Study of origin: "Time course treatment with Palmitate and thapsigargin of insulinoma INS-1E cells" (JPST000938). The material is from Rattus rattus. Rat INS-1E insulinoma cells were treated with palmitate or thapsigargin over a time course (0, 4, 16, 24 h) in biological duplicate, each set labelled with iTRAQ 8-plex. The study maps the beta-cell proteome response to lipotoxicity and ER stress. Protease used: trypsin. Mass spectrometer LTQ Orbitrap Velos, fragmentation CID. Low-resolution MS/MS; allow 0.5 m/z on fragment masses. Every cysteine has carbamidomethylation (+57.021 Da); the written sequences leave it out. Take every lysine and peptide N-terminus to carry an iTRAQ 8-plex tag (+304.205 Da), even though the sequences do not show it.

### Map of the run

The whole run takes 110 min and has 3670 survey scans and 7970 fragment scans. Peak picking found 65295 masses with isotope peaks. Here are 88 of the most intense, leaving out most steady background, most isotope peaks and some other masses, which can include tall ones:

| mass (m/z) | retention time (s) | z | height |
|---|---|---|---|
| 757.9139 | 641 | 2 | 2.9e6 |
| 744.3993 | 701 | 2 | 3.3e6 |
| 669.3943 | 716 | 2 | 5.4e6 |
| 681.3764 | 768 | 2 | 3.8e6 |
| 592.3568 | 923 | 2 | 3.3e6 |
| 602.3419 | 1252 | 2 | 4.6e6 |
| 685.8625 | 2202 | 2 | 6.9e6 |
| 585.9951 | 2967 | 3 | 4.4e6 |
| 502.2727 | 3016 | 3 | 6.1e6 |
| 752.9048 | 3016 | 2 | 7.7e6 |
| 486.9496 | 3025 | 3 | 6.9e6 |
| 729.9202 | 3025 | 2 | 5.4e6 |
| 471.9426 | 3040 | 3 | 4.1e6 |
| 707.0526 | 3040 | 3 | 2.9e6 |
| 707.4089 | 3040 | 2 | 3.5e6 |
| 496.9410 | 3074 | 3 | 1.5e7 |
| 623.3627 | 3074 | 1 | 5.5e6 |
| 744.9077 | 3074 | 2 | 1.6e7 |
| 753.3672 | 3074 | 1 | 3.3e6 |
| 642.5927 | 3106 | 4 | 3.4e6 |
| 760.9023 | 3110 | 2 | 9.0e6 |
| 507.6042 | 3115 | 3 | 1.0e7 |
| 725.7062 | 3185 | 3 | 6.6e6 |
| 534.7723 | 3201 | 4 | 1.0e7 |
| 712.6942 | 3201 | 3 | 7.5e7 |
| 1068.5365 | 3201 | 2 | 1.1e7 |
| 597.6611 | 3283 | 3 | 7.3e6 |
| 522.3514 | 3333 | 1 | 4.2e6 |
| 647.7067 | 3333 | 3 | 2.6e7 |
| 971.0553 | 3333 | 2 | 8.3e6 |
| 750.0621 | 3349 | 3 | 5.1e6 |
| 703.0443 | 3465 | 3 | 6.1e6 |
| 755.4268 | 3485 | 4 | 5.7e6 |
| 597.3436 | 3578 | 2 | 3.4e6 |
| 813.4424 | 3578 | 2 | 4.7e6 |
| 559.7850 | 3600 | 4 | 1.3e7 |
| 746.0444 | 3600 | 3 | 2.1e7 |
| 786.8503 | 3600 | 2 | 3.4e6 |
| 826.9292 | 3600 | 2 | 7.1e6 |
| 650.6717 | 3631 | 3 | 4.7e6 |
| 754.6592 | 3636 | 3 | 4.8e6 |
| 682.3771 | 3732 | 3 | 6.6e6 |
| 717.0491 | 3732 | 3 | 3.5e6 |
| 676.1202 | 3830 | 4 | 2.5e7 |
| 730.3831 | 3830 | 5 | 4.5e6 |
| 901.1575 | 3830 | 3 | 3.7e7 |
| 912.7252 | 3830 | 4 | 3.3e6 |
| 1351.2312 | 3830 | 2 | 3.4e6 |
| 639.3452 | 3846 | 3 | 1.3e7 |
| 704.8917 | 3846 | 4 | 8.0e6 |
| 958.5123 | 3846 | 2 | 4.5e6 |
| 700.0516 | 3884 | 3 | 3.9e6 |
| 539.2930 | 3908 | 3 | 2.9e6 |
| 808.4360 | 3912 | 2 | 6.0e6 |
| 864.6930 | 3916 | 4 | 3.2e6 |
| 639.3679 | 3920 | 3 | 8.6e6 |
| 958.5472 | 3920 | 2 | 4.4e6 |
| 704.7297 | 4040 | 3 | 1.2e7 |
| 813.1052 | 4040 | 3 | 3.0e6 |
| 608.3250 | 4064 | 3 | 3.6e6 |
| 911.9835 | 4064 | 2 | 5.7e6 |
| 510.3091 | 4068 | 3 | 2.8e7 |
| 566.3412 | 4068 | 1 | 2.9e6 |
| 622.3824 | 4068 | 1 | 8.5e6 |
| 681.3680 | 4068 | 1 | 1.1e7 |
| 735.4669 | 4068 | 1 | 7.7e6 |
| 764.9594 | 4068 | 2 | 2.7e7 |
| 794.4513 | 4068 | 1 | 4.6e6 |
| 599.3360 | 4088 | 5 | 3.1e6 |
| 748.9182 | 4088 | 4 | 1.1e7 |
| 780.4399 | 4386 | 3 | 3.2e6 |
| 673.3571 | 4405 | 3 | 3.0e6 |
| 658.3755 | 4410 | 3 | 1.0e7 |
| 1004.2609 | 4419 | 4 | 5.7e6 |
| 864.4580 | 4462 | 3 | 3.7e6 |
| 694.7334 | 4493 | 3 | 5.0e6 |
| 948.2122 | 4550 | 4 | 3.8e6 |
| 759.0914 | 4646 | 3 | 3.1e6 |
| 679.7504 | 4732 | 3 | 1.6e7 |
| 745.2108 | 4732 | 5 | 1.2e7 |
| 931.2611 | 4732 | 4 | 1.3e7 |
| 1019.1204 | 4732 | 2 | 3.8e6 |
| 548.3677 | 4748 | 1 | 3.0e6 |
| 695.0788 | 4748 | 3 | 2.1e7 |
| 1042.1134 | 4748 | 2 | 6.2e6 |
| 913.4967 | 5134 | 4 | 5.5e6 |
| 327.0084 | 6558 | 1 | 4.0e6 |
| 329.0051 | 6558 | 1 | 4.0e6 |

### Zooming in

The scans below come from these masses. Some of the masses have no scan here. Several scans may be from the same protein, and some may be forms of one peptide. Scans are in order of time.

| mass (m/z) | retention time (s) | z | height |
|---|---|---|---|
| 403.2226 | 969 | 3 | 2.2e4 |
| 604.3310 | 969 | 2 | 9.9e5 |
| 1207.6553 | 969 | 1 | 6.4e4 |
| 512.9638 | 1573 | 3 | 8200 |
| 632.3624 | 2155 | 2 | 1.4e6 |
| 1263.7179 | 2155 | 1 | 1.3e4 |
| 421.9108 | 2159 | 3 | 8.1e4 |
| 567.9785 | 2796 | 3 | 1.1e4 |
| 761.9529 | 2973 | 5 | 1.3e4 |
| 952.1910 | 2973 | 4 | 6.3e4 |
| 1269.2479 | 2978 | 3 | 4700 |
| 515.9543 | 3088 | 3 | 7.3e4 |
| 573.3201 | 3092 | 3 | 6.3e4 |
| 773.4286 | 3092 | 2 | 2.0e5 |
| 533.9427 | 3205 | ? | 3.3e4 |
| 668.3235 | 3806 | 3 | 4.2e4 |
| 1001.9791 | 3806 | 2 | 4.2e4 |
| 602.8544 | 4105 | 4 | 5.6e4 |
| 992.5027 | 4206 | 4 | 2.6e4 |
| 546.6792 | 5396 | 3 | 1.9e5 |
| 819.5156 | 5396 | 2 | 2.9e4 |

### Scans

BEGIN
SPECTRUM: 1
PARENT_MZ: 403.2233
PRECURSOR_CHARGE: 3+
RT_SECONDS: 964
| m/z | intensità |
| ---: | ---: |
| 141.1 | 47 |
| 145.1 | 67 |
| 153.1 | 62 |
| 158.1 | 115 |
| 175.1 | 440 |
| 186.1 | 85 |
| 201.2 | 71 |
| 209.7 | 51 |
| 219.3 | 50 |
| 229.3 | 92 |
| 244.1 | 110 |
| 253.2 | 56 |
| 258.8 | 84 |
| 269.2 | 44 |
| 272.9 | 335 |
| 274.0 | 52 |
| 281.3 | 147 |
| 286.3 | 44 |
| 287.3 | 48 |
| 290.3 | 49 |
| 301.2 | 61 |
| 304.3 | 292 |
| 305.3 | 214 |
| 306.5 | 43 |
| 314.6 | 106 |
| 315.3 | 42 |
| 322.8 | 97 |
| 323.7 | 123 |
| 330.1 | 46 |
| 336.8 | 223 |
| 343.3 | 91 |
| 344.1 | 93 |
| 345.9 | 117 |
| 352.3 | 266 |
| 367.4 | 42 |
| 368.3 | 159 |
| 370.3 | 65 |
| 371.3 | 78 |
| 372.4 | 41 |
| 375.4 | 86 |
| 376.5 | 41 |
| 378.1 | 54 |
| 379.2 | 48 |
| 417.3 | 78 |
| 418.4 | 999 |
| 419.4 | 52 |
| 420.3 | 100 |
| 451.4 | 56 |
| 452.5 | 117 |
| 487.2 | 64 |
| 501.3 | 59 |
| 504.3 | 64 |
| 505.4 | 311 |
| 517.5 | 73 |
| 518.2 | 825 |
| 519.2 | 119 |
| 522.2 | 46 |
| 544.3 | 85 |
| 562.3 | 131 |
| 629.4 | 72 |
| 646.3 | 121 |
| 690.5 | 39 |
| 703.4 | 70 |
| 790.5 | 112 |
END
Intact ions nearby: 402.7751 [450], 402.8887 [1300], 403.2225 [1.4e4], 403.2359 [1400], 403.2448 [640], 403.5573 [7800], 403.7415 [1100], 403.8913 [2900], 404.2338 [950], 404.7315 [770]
Ranked matches:
1) LSGQDVER (confidence 99%)
From: 2-oxoglutarate dehydrogenase complex component E1 (Ogdh, Q5XI78, Rattus norvegicus) (or a close relative)
Ions assigned: 158.1 [y1-NH3], 175.1 [y1], 304.3 [y2], 314.6 [y5-H2O(2+)], 323.7 [y5(2+)], 336.8 [b4-H2O(2+)], 343.3 [y6-H2O(2+)], 345.9 [b4(2+)], 352.3 [y6(2+)], 418.4 [b1], 419.4 [b1 isotope], 501.3 [y4-NH3], 505.4 [b2], 518.2 [y4], 519.2 [y4 isotope], 544.3 [b3-H2O], 562.3 [b3], 646.3 [y5], 690.5 [b4], 703.4 [y6], 790.5 [y7]

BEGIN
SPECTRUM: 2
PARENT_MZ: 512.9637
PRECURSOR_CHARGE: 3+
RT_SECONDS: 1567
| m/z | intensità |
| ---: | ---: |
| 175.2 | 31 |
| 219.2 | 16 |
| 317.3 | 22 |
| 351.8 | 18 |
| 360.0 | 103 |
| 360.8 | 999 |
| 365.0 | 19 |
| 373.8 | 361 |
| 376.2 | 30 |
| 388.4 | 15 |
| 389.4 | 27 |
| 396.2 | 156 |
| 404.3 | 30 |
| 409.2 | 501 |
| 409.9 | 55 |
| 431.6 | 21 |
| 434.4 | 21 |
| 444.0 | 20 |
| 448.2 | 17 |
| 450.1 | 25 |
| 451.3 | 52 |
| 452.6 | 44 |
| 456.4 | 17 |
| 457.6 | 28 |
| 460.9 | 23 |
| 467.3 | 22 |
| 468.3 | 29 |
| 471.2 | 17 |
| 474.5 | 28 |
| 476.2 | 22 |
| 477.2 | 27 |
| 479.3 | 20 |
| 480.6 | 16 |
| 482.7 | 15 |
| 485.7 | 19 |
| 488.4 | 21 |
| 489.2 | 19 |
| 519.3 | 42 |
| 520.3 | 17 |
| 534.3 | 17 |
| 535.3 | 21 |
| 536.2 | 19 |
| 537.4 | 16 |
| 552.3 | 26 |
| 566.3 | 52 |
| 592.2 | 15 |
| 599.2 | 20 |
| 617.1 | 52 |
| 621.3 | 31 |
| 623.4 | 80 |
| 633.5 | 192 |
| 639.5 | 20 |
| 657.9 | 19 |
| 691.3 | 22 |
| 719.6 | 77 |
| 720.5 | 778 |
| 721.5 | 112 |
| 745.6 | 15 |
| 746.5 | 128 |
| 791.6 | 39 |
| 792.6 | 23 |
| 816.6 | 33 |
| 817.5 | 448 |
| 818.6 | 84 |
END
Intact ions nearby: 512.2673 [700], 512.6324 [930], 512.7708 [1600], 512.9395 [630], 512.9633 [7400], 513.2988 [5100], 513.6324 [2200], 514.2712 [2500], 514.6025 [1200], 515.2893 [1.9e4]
Ranked matches:
1) AQEIAPGDK (confidence 99%)
From: Peptidyl-prolyl cis-trans isomerase D (Ppid, Q6DGG0, Rattus norvegicus)
Ions assigned: 360.8 [y4(2+)], 373.8 [b4(2+)], 376.2 [b1], 396.2 [y5(2+)], 409.2 [b5(2+)], 451.3 [y1], 566.3 [y2], 623.4 [y3], 633.5 [b3], 720.5 [y4], 721.5 [y4 isotope], 746.5 [b4], 817.5 [b5], 818.6 [b5 isotope]

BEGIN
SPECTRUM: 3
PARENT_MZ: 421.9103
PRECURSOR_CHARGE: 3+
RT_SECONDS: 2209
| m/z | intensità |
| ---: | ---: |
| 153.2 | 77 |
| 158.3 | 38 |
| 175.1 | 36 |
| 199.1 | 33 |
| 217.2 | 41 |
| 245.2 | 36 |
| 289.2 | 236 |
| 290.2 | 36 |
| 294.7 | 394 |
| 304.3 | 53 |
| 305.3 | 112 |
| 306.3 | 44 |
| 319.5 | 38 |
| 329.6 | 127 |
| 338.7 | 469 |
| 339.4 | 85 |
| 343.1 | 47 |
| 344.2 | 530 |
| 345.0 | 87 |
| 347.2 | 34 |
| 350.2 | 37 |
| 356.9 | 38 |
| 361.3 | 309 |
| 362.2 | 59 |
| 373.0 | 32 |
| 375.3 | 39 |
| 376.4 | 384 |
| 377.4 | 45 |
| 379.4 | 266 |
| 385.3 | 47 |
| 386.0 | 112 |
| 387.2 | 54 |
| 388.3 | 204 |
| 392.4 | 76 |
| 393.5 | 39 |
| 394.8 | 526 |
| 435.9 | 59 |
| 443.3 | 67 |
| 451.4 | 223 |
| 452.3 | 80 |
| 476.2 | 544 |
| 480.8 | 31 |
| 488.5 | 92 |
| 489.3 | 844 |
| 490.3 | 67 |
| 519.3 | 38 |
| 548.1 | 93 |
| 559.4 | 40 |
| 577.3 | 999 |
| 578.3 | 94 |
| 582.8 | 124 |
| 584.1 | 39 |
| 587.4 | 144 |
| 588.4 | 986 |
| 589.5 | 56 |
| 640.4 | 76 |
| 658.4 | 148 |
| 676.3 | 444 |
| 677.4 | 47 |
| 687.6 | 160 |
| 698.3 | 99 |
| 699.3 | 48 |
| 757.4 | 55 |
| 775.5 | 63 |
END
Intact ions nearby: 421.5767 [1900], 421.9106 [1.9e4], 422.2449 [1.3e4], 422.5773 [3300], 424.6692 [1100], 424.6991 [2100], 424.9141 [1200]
Ranked matches:
1) AIVVTDGER (confidence 99%)
From: NADP-dependent malic enzyme (Me1, P13697, Rattus norvegicus)
Ions assigned: 175.1 [y1], 289.2 [y5(2+)], 304.3 [y2], 338.7 [y6(2+)], 343.1 [y3-H2O], 344.2 [b4(2+)], 361.3 [y3], 362.2 [y3 isotope], 376.4 [b1], 377.4 [b1 isotope], 379.4 [y7-H2O(2+)], 386.0 [b5-H2O(2+)], 388.3 [y7(2+)], 394.8 [b5(2+)], 476.2 [y4], 480.8 [b7(2+)], 489.3 [b2], 490.3 [b2 isotope], 577.3 [y5], 578.3 [y5 isotope], 588.4 [b3], 589.5 [b3 isotope], 658.4 [y6-H2O], 676.3 [y6], 677.4 [y6 isotope], 687.6 [b4], 757.4 [y7-H2O], 775.5 [y7]

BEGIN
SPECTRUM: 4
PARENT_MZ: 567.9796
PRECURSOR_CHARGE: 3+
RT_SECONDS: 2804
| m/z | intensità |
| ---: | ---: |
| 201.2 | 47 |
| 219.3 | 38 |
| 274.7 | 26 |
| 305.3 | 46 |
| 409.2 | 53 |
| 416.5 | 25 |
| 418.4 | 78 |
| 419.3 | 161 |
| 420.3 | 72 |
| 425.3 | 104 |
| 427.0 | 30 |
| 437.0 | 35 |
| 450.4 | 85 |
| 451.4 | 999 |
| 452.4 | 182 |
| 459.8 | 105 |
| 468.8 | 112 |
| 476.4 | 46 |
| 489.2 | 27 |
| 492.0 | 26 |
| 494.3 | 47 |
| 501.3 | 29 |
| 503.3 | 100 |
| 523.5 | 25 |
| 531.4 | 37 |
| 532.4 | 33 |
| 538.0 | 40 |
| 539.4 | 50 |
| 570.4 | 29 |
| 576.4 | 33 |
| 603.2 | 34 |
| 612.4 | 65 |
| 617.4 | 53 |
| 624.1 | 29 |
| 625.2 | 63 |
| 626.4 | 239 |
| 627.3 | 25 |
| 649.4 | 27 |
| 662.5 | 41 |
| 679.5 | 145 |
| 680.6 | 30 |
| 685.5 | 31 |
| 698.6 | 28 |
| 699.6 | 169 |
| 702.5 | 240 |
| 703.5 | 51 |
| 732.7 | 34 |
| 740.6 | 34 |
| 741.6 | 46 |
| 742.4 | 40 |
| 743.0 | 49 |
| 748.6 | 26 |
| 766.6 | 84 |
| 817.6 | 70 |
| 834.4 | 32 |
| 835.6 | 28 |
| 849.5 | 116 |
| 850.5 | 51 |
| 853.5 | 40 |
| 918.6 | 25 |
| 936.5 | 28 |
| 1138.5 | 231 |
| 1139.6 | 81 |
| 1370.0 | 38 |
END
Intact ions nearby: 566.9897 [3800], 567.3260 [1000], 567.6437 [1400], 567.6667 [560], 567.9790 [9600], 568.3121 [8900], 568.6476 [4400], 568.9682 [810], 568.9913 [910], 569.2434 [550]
Ranked matches:
1) NGPEFSSDIK (confidence 99%)
From: TLE family member 1, transcriptional corepressor (Tle1, A0A8I6AT29, Rattus norvegicus)
Ions assigned: 419.3 [b1], 425.3 [b5(2+)], 451.4 [y1], 452.4 [y1 isotope], 459.8 [b6-H2O(2+)], 468.8 [b6(2+)], 476.4 [b2], 503.3 [b7-H2O(2+)], 617.4 [b9-H2O(2+)], 626.4 [b9(2+)], 662.5 [y3-NH3], 679.5 [y3], 680.6 [y3 isotope], 685.5 [b4-NH3], 702.5 [b4], 703.5 [b4 isotope], 748.6 [y4-H2O], 766.6 [y4], 849.5 [b5], 850.5 [b5 isotope], 853.5 [y5], 936.5 [b6], 1138.5 [b8], 1139.6 [b8 isotope]

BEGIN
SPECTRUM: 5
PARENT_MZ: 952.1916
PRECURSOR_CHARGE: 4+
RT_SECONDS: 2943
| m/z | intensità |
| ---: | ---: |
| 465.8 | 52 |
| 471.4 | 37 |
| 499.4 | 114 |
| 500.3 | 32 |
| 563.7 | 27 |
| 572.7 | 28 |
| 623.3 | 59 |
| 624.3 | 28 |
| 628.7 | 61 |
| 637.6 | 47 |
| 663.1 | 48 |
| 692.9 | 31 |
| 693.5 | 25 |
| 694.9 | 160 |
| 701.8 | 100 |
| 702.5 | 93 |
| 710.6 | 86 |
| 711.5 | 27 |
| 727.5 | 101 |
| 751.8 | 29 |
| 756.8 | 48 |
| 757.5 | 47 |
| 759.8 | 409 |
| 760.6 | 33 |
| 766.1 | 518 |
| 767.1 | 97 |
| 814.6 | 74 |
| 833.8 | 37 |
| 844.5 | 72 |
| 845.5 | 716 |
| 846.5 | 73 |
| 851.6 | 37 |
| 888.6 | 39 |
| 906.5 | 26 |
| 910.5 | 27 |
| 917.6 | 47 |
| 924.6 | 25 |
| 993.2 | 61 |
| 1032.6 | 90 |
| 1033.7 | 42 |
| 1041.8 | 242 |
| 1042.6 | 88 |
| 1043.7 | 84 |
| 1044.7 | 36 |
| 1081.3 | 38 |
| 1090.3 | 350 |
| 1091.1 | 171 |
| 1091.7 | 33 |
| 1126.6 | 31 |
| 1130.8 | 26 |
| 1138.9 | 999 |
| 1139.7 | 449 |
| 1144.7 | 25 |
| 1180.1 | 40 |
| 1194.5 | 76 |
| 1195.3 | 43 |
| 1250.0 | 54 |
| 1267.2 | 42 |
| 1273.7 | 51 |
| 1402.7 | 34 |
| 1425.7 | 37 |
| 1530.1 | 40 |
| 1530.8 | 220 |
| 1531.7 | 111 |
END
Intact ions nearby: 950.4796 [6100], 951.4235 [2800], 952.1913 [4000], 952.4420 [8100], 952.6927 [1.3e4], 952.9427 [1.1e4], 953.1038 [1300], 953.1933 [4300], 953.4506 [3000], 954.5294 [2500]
Ranked matches:
1) GHPNYGLTEEQPPPPPYSDQACGEEQPVRHD (confidence 99%)
From: Friend virus susceptibility 1 (Fv1, F1LMA5, Rattus norvegicus)
Ions assigned: 465.8 [b6(2+)], 471.4 [a2], 499.4 [b2], 500.3 [b2 isotope], 623.3 [y5], 624.3 [y5 isotope], 694.9 [y18(3+)], 701.8 [b10(2+)], 710.6 [b4], 711.5 [b4 isotope], 727.5 [y19(3+)], 759.8 [y20(3+)], 766.1 [b11(2+)], 993.2 [y17(2+)], 1032.6 [y18-H2O(2+)], 1041.8 [y18(2+)], 1090.3 [b17(2+) or y19(2+)], 1126.6 [b8-H2O], 1138.9 [y20(2+)], 1144.7 [b8], 1267.2 [y22(2+)], 1273.7 [b9], 1402.7 [b10], 1425.7 [y12], 1530.8 [b11], 1531.7 [b11 isotope]

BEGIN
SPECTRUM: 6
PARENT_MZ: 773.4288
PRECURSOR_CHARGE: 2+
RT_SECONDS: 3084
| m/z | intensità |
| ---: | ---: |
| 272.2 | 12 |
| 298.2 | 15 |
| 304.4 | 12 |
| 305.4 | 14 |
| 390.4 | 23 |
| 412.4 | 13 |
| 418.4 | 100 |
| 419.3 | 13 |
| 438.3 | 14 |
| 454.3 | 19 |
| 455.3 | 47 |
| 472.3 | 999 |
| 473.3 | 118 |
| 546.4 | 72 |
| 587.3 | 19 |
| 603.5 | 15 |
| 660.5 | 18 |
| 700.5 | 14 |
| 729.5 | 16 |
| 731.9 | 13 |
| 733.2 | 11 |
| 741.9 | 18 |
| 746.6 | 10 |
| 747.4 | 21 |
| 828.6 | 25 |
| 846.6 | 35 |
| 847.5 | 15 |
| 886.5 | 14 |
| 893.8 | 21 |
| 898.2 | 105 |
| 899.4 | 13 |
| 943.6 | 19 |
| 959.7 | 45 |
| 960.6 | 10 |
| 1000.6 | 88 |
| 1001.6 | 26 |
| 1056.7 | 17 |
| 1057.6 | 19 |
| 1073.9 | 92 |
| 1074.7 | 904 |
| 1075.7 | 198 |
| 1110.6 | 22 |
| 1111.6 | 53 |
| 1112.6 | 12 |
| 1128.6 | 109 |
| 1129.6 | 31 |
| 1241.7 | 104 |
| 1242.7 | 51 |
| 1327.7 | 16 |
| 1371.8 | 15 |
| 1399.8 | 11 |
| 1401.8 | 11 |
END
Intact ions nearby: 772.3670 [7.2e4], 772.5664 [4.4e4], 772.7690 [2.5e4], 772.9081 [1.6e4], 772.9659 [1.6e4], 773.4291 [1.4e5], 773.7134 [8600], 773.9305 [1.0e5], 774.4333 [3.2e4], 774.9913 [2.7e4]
Ranked matches:
1) IQGGSVLDPAER (confidence 99%)
From: Dystonin (Dst, A0A8I5ZQD4, Rattus norvegicus)
Ions assigned: 390.4 [a1], 418.4 [b1], 419.3 [b1 isotope], 455.3 [y4-NH3], 472.3 [y4], 473.3 [y4 isotope], 546.4 [b2], 747.4 [b5], 828.6 [b6-H2O], 846.6 [b6], 847.5 [b6 isotope], 959.7 [b7], 960.6 [b7 isotope], 1000.6 [y10], 1001.6 [y10 isotope], 1074.7 [b8], 1075.7 [b8 isotope], 1110.6 [y11-H2O], 1111.6 [y11-NH3], 1112.6 [y11-NH3 isotope], 1128.6 [y11], 1129.6 [y11 isotope]

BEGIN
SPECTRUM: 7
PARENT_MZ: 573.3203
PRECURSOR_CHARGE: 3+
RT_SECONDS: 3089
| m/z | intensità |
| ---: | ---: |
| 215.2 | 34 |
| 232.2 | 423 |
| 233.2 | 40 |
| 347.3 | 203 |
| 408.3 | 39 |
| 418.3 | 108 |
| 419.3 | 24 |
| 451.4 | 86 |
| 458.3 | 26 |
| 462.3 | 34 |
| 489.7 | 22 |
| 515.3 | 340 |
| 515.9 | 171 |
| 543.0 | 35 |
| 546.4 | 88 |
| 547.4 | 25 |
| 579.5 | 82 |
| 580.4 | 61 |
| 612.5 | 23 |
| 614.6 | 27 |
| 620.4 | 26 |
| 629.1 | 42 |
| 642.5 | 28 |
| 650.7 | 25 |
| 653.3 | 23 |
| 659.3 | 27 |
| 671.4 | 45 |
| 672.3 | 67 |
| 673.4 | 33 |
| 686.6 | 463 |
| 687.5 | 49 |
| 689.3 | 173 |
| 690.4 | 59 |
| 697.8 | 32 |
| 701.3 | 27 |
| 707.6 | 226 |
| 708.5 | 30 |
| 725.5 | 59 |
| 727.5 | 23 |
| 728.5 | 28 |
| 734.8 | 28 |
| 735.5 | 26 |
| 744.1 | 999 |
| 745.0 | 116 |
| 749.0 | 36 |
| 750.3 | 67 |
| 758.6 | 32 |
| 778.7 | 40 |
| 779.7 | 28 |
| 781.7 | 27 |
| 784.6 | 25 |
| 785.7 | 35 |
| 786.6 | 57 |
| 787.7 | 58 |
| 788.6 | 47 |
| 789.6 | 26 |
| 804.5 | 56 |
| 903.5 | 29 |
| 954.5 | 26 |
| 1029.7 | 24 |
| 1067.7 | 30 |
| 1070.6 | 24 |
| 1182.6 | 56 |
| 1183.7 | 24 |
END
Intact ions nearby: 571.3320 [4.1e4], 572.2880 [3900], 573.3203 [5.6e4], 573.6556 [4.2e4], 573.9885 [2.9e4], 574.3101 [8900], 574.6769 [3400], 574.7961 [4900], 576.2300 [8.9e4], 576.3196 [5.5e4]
Ranked matches:
1) LQIRVDQVDDGR (confidence 99%)
From: Sad1 and UNC84 domain containing 1 (Sun1, A0A8I6A5F2, Rattus norvegicus)
Ions assigned: 215.2 [y2-NH3], 232.2 [y2], 347.3 [y3], 408.3 [b4(2+)], 418.3 [b1], 419.3 [b1 isotope], 462.3 [y4], 515.3 [b6(2+)], 546.4 [b2], 547.4 [b2 isotope], 579.5 [b7(2+)], 671.4 [y6-H2O], 672.3 [y6-NH3], 673.4 [y6-NH3 isotope], 686.6 [b9(2+)], 689.3 [y6], 690.4 [y6 isotope], 744.1 [b10(2+)], 804.5 [y7], 903.5 [y8], 1029.7 [b6]

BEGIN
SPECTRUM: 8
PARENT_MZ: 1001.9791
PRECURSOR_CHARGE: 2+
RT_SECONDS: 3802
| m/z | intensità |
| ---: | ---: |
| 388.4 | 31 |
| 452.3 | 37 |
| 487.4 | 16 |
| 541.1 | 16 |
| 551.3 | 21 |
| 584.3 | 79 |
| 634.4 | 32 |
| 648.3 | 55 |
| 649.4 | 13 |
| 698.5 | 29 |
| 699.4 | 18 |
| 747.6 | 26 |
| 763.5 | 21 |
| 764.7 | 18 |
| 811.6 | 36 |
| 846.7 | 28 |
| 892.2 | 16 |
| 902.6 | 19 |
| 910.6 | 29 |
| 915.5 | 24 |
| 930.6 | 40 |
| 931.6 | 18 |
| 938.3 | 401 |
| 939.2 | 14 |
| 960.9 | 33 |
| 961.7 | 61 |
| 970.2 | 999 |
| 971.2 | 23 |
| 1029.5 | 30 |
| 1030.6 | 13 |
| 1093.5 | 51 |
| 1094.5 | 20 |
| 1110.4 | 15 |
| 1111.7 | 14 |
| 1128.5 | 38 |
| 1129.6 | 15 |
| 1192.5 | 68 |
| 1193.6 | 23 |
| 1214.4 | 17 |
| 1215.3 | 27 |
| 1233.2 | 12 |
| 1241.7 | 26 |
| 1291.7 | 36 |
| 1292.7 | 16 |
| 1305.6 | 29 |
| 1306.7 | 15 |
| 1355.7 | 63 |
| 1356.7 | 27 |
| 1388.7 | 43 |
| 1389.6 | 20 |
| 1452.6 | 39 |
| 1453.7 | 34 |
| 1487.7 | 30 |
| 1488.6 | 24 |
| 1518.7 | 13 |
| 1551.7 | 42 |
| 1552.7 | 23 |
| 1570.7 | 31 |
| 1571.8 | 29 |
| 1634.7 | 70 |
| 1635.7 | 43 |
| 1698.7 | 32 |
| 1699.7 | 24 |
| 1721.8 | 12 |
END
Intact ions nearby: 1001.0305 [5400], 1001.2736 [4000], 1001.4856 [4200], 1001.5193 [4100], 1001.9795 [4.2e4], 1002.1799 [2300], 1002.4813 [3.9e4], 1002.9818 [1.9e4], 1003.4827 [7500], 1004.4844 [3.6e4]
Ranked matches:
1) M[+15.9949]VFIVNSEDYM[+15.9949]YR (confidence 99%)
From: SIN3 transcription regulator family member B (Sin3b, A0ABK0LBX2, Rattus norvegicus)
Ions assigned: 452.3 [b1], 551.3 [b2], 648.3 [y4], 649.4 [y4 isotope], 698.5 [b3], 811.6 [b4], 910.6 [b5], 1093.5 [y8], 1094.5 [y8 isotope], 1111.7 [b7], 1192.5 [y9], 1193.6 [y9 isotope], 1305.6 [y10], 1306.7 [y10 isotope], 1355.7 [b9], 1356.7 [b9 isotope], 1452.6 [y11], 1453.7 [y11 isotope], 1551.7 [y12], 1552.7 [y12 isotope]

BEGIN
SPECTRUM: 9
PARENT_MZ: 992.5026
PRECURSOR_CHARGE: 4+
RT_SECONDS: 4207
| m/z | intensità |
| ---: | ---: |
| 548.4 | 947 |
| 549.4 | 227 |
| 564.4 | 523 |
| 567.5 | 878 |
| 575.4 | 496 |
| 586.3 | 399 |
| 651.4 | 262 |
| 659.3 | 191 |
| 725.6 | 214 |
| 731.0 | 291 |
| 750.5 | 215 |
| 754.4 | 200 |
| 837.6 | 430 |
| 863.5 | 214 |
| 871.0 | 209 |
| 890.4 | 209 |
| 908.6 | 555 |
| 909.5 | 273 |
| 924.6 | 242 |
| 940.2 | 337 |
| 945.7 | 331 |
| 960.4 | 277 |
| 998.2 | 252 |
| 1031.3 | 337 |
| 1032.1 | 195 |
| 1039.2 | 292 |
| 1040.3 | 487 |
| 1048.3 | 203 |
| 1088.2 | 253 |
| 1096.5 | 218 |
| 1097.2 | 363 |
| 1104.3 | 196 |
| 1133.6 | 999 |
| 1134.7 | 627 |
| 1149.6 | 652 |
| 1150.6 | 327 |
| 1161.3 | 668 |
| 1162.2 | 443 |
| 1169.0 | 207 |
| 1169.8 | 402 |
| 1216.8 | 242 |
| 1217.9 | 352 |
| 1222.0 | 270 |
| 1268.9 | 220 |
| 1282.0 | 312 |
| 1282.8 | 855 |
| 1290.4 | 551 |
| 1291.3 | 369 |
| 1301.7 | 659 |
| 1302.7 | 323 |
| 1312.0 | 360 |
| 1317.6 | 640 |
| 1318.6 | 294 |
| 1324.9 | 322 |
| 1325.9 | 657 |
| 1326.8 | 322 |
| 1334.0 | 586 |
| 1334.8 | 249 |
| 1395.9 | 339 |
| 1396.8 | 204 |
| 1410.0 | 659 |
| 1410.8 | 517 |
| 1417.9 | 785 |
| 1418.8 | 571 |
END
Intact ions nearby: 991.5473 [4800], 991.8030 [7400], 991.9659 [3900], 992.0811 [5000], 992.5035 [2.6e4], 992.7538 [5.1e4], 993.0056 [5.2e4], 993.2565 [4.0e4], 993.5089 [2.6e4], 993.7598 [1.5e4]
Ranked matches:
1) FGAYM[+31.9898]QVHIQNDGPVTIELESPAPGAASSDPK (confidence 30%)
From: D-aminoacyl-tRNA deacylase (Dtd1, B0K014, Rattus norvegicus), if the peptide is right
Ions assigned: 548.4 [y2], 549.4 [y2 isotope], 567.5 [y9(2+) or b7(2+)], 651.4 [y11(2+)], 750.5 [y4], 837.6 [y5], 871.0 [b12(2+)], 908.6 [y6], 909.5 [y6 isotope], 1039.2 [b16-H2O(2+)], 1048.3 [b16(2+)], 1133.6 [y9 or b7], 1169.0 [b18(2+)], 1216.8 [b19-H2O(2+)], 1290.4 [b20(2+)], 1301.7 [y11], 1302.7 [y11 isotope], 1334.0 [b21(2+)], 1417.9 [y25(2+) or b23(2+)]

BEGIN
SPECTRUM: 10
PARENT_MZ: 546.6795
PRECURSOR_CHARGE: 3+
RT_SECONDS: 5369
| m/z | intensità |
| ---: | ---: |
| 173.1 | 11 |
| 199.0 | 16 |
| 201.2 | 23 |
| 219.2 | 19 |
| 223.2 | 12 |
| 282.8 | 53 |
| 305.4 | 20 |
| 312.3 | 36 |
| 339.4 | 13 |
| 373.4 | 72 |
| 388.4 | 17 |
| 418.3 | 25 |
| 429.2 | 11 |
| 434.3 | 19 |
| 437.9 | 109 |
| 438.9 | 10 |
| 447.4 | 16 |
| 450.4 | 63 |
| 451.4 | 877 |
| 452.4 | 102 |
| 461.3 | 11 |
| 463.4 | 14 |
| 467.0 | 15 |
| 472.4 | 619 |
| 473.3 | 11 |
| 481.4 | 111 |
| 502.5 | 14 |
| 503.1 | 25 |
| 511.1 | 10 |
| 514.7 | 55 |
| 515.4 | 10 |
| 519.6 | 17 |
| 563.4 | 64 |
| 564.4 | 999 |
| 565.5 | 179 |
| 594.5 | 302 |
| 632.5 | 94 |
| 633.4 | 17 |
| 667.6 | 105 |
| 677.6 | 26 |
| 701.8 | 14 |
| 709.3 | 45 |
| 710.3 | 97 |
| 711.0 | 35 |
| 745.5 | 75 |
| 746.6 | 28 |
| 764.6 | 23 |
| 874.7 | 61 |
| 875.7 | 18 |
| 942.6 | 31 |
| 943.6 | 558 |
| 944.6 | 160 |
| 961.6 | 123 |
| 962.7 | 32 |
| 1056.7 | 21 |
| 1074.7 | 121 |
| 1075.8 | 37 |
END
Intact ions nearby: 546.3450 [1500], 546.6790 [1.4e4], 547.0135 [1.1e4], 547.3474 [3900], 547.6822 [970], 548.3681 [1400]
Ranked matches:
1) LDVLESLLK (confidence 99%)
From: Dystonin (Dst, A0A8I5ZQD4, Rattus norvegicus)
Ions assigned: 282.8 [y2(2+)], 373.4 [b4(2+)], 418.3 [b1], 437.9 [b5(2+)], 451.4 [y1], 452.4 [y1 isotope], 472.4 [b6-H2O(2+)], 481.4 [b6(2+)], 564.4 [y2], 565.5 [y2 isotope], 594.5 [b8(2+)], 632.5 [b3], 633.4 [b3 isotope], 677.6 [y3], 745.5 [b4], 746.6 [b4 isotope], 764.6 [y4], 874.7 [b5], 875.7 [b5 isotope], 943.6 [b6-H2O], 944.6 [b6-H2O isotope], 961.6 [b6], 962.7 [b6 isotope], 1056.7 [b7-H2O], 1074.7 [b7], 1075.8 [b7 isotope]

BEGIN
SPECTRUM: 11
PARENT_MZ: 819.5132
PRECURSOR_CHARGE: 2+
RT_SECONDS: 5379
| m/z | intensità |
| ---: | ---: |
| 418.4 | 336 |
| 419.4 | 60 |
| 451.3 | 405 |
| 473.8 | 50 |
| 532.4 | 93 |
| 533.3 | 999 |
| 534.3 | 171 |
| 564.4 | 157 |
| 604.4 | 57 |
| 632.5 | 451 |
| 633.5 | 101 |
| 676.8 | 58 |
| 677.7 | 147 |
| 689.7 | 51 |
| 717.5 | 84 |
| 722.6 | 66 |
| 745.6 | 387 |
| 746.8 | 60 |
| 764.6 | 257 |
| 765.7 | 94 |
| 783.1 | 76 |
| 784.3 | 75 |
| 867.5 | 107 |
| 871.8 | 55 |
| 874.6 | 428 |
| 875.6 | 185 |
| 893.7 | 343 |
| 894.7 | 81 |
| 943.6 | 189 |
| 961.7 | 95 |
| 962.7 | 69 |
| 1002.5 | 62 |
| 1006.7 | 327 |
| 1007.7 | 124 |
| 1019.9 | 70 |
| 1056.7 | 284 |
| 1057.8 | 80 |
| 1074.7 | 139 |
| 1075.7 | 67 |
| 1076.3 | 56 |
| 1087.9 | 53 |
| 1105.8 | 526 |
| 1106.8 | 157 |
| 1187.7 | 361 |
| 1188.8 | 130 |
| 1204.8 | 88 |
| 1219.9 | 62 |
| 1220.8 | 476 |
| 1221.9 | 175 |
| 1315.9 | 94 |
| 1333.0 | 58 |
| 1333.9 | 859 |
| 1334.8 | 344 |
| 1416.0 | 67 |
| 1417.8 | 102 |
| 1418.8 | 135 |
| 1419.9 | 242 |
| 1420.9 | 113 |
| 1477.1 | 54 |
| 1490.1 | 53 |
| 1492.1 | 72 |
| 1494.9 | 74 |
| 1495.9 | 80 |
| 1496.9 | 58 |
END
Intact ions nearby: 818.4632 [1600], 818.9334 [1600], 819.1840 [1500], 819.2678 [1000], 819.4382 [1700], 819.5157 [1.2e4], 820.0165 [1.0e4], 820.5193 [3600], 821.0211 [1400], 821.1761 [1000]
Same neutral mass as scan 10, in a different charge state and at about the same time. The peaks in common include that scan's b4, b5, b6, b7, y1, y2, y3 and y4.
Ranked matches:
1) LDVLESLLK (confidence 99%)
From: Dystonin (Dst, A0A8I5ZQD4, Rattus norvegicus)
Ions assigned: 418.4 [b1], 419.4 [b1 isotope], 451.3 [y1], 533.3 [b2], 534.3 [b2 isotope], 564.4 [y2], 604.4 [a3], 632.5 [b3], 633.5 [b3 isotope], 677.7 [y3], 717.5 [a4], 745.6 [b4], 746.8 [b4 isotope], 764.6 [y4], 765.7 [y4 isotope], 874.6 [b5], 893.7 [y5], 894.7 [y5 isotope], 943.6 [b6-H2O], 961.7 [b6], 962.7 [b6 isotope], 1006.7 [y6], 1007.7 [y6 isotope], 1056.7 [b7-H2O], 1057.8 [b7-H2O isotope], 1074.7 [b7], 1075.7 [b7 isotope], 1087.9 [y7-H2O], 1105.8 [y7], 1106.8 [y7 isotope], 1187.7 [b8], 1188.8 [b8 isotope], 1220.8 [y8], 1221.9 [y8 isotope]

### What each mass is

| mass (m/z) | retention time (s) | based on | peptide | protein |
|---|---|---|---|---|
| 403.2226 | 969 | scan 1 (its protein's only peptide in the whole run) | LSGQDVER | Ogdh (or a close relative) (rests on one peptide) |
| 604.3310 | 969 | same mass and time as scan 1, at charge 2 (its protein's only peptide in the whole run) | LSGQDVER | Ogdh (or a close relative) (rests on one peptide) |
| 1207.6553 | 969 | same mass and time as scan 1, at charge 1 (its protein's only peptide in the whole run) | LSGQDVER | Ogdh (or a close relative) (rests on one peptide) |
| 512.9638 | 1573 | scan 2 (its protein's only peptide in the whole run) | AQEIAPGDK | Ppid (rests on one peptide) |
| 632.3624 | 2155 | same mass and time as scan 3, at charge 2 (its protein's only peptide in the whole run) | AIVVTDGER | Me1 (rests on one peptide) |
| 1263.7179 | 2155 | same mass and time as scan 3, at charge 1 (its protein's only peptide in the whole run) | AIVVTDGER | Me1 (rests on one peptide) |
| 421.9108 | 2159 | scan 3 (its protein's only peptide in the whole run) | AIVVTDGER | Me1 (rests on one peptide) |
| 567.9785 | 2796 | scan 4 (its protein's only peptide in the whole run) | NGPEFSSDIK | Tle1 (rests on one peptide) |
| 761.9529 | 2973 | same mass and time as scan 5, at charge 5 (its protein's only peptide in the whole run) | GHPNYGLTEEQPPPPPYSDQACGEEQPVRHD | Fv1 (rests on one peptide) |
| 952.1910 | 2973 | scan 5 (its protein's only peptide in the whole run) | GHPNYGLTEEQPPPPPYSDQACGEEQPVRHD | Fv1 (rests on one peptide) |
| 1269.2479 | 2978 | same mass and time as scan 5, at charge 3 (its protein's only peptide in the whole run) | GHPNYGLTEEQPPPPPYSDQACGEEQPVRHD | Fv1 (rests on one peptide) |
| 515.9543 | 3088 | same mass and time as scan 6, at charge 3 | IQGGSVLDPAER | Dst |
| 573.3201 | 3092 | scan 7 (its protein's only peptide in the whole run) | LQIRVDQVDDGR | Sun1 (rests on one peptide) |
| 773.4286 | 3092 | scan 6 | IQGGSVLDPAER | Dst |
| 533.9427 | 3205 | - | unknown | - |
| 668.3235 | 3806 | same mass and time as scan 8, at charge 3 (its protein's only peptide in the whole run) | M[+15.9949]VFIVNSEDYM[+15.9949]YR | Sin3b (rests on one peptide) |
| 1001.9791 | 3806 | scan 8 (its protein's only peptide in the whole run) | M[+15.9949]VFIVNSEDYM[+15.9949]YR | Sin3b (rests on one peptide) |
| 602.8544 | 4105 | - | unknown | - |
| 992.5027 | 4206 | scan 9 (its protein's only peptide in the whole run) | FGAYM[+31.9898]QVHIQNDGPVTIELESPAPGAASSDPK (only a guess) | Dtd1, if the peptide is right (rests on one peptide) |
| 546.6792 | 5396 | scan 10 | LDVLESLLK | Dst |
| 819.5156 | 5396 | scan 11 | LDVLESLLK | Dst |

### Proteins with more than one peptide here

- Scans 6, 10 and 11: 2 peptides of Dystonin (Dst, A0A8I5ZQD4, Rattus norvegicus). These scans cover residues 191-202 and 4972-4980 of its 7701 residues.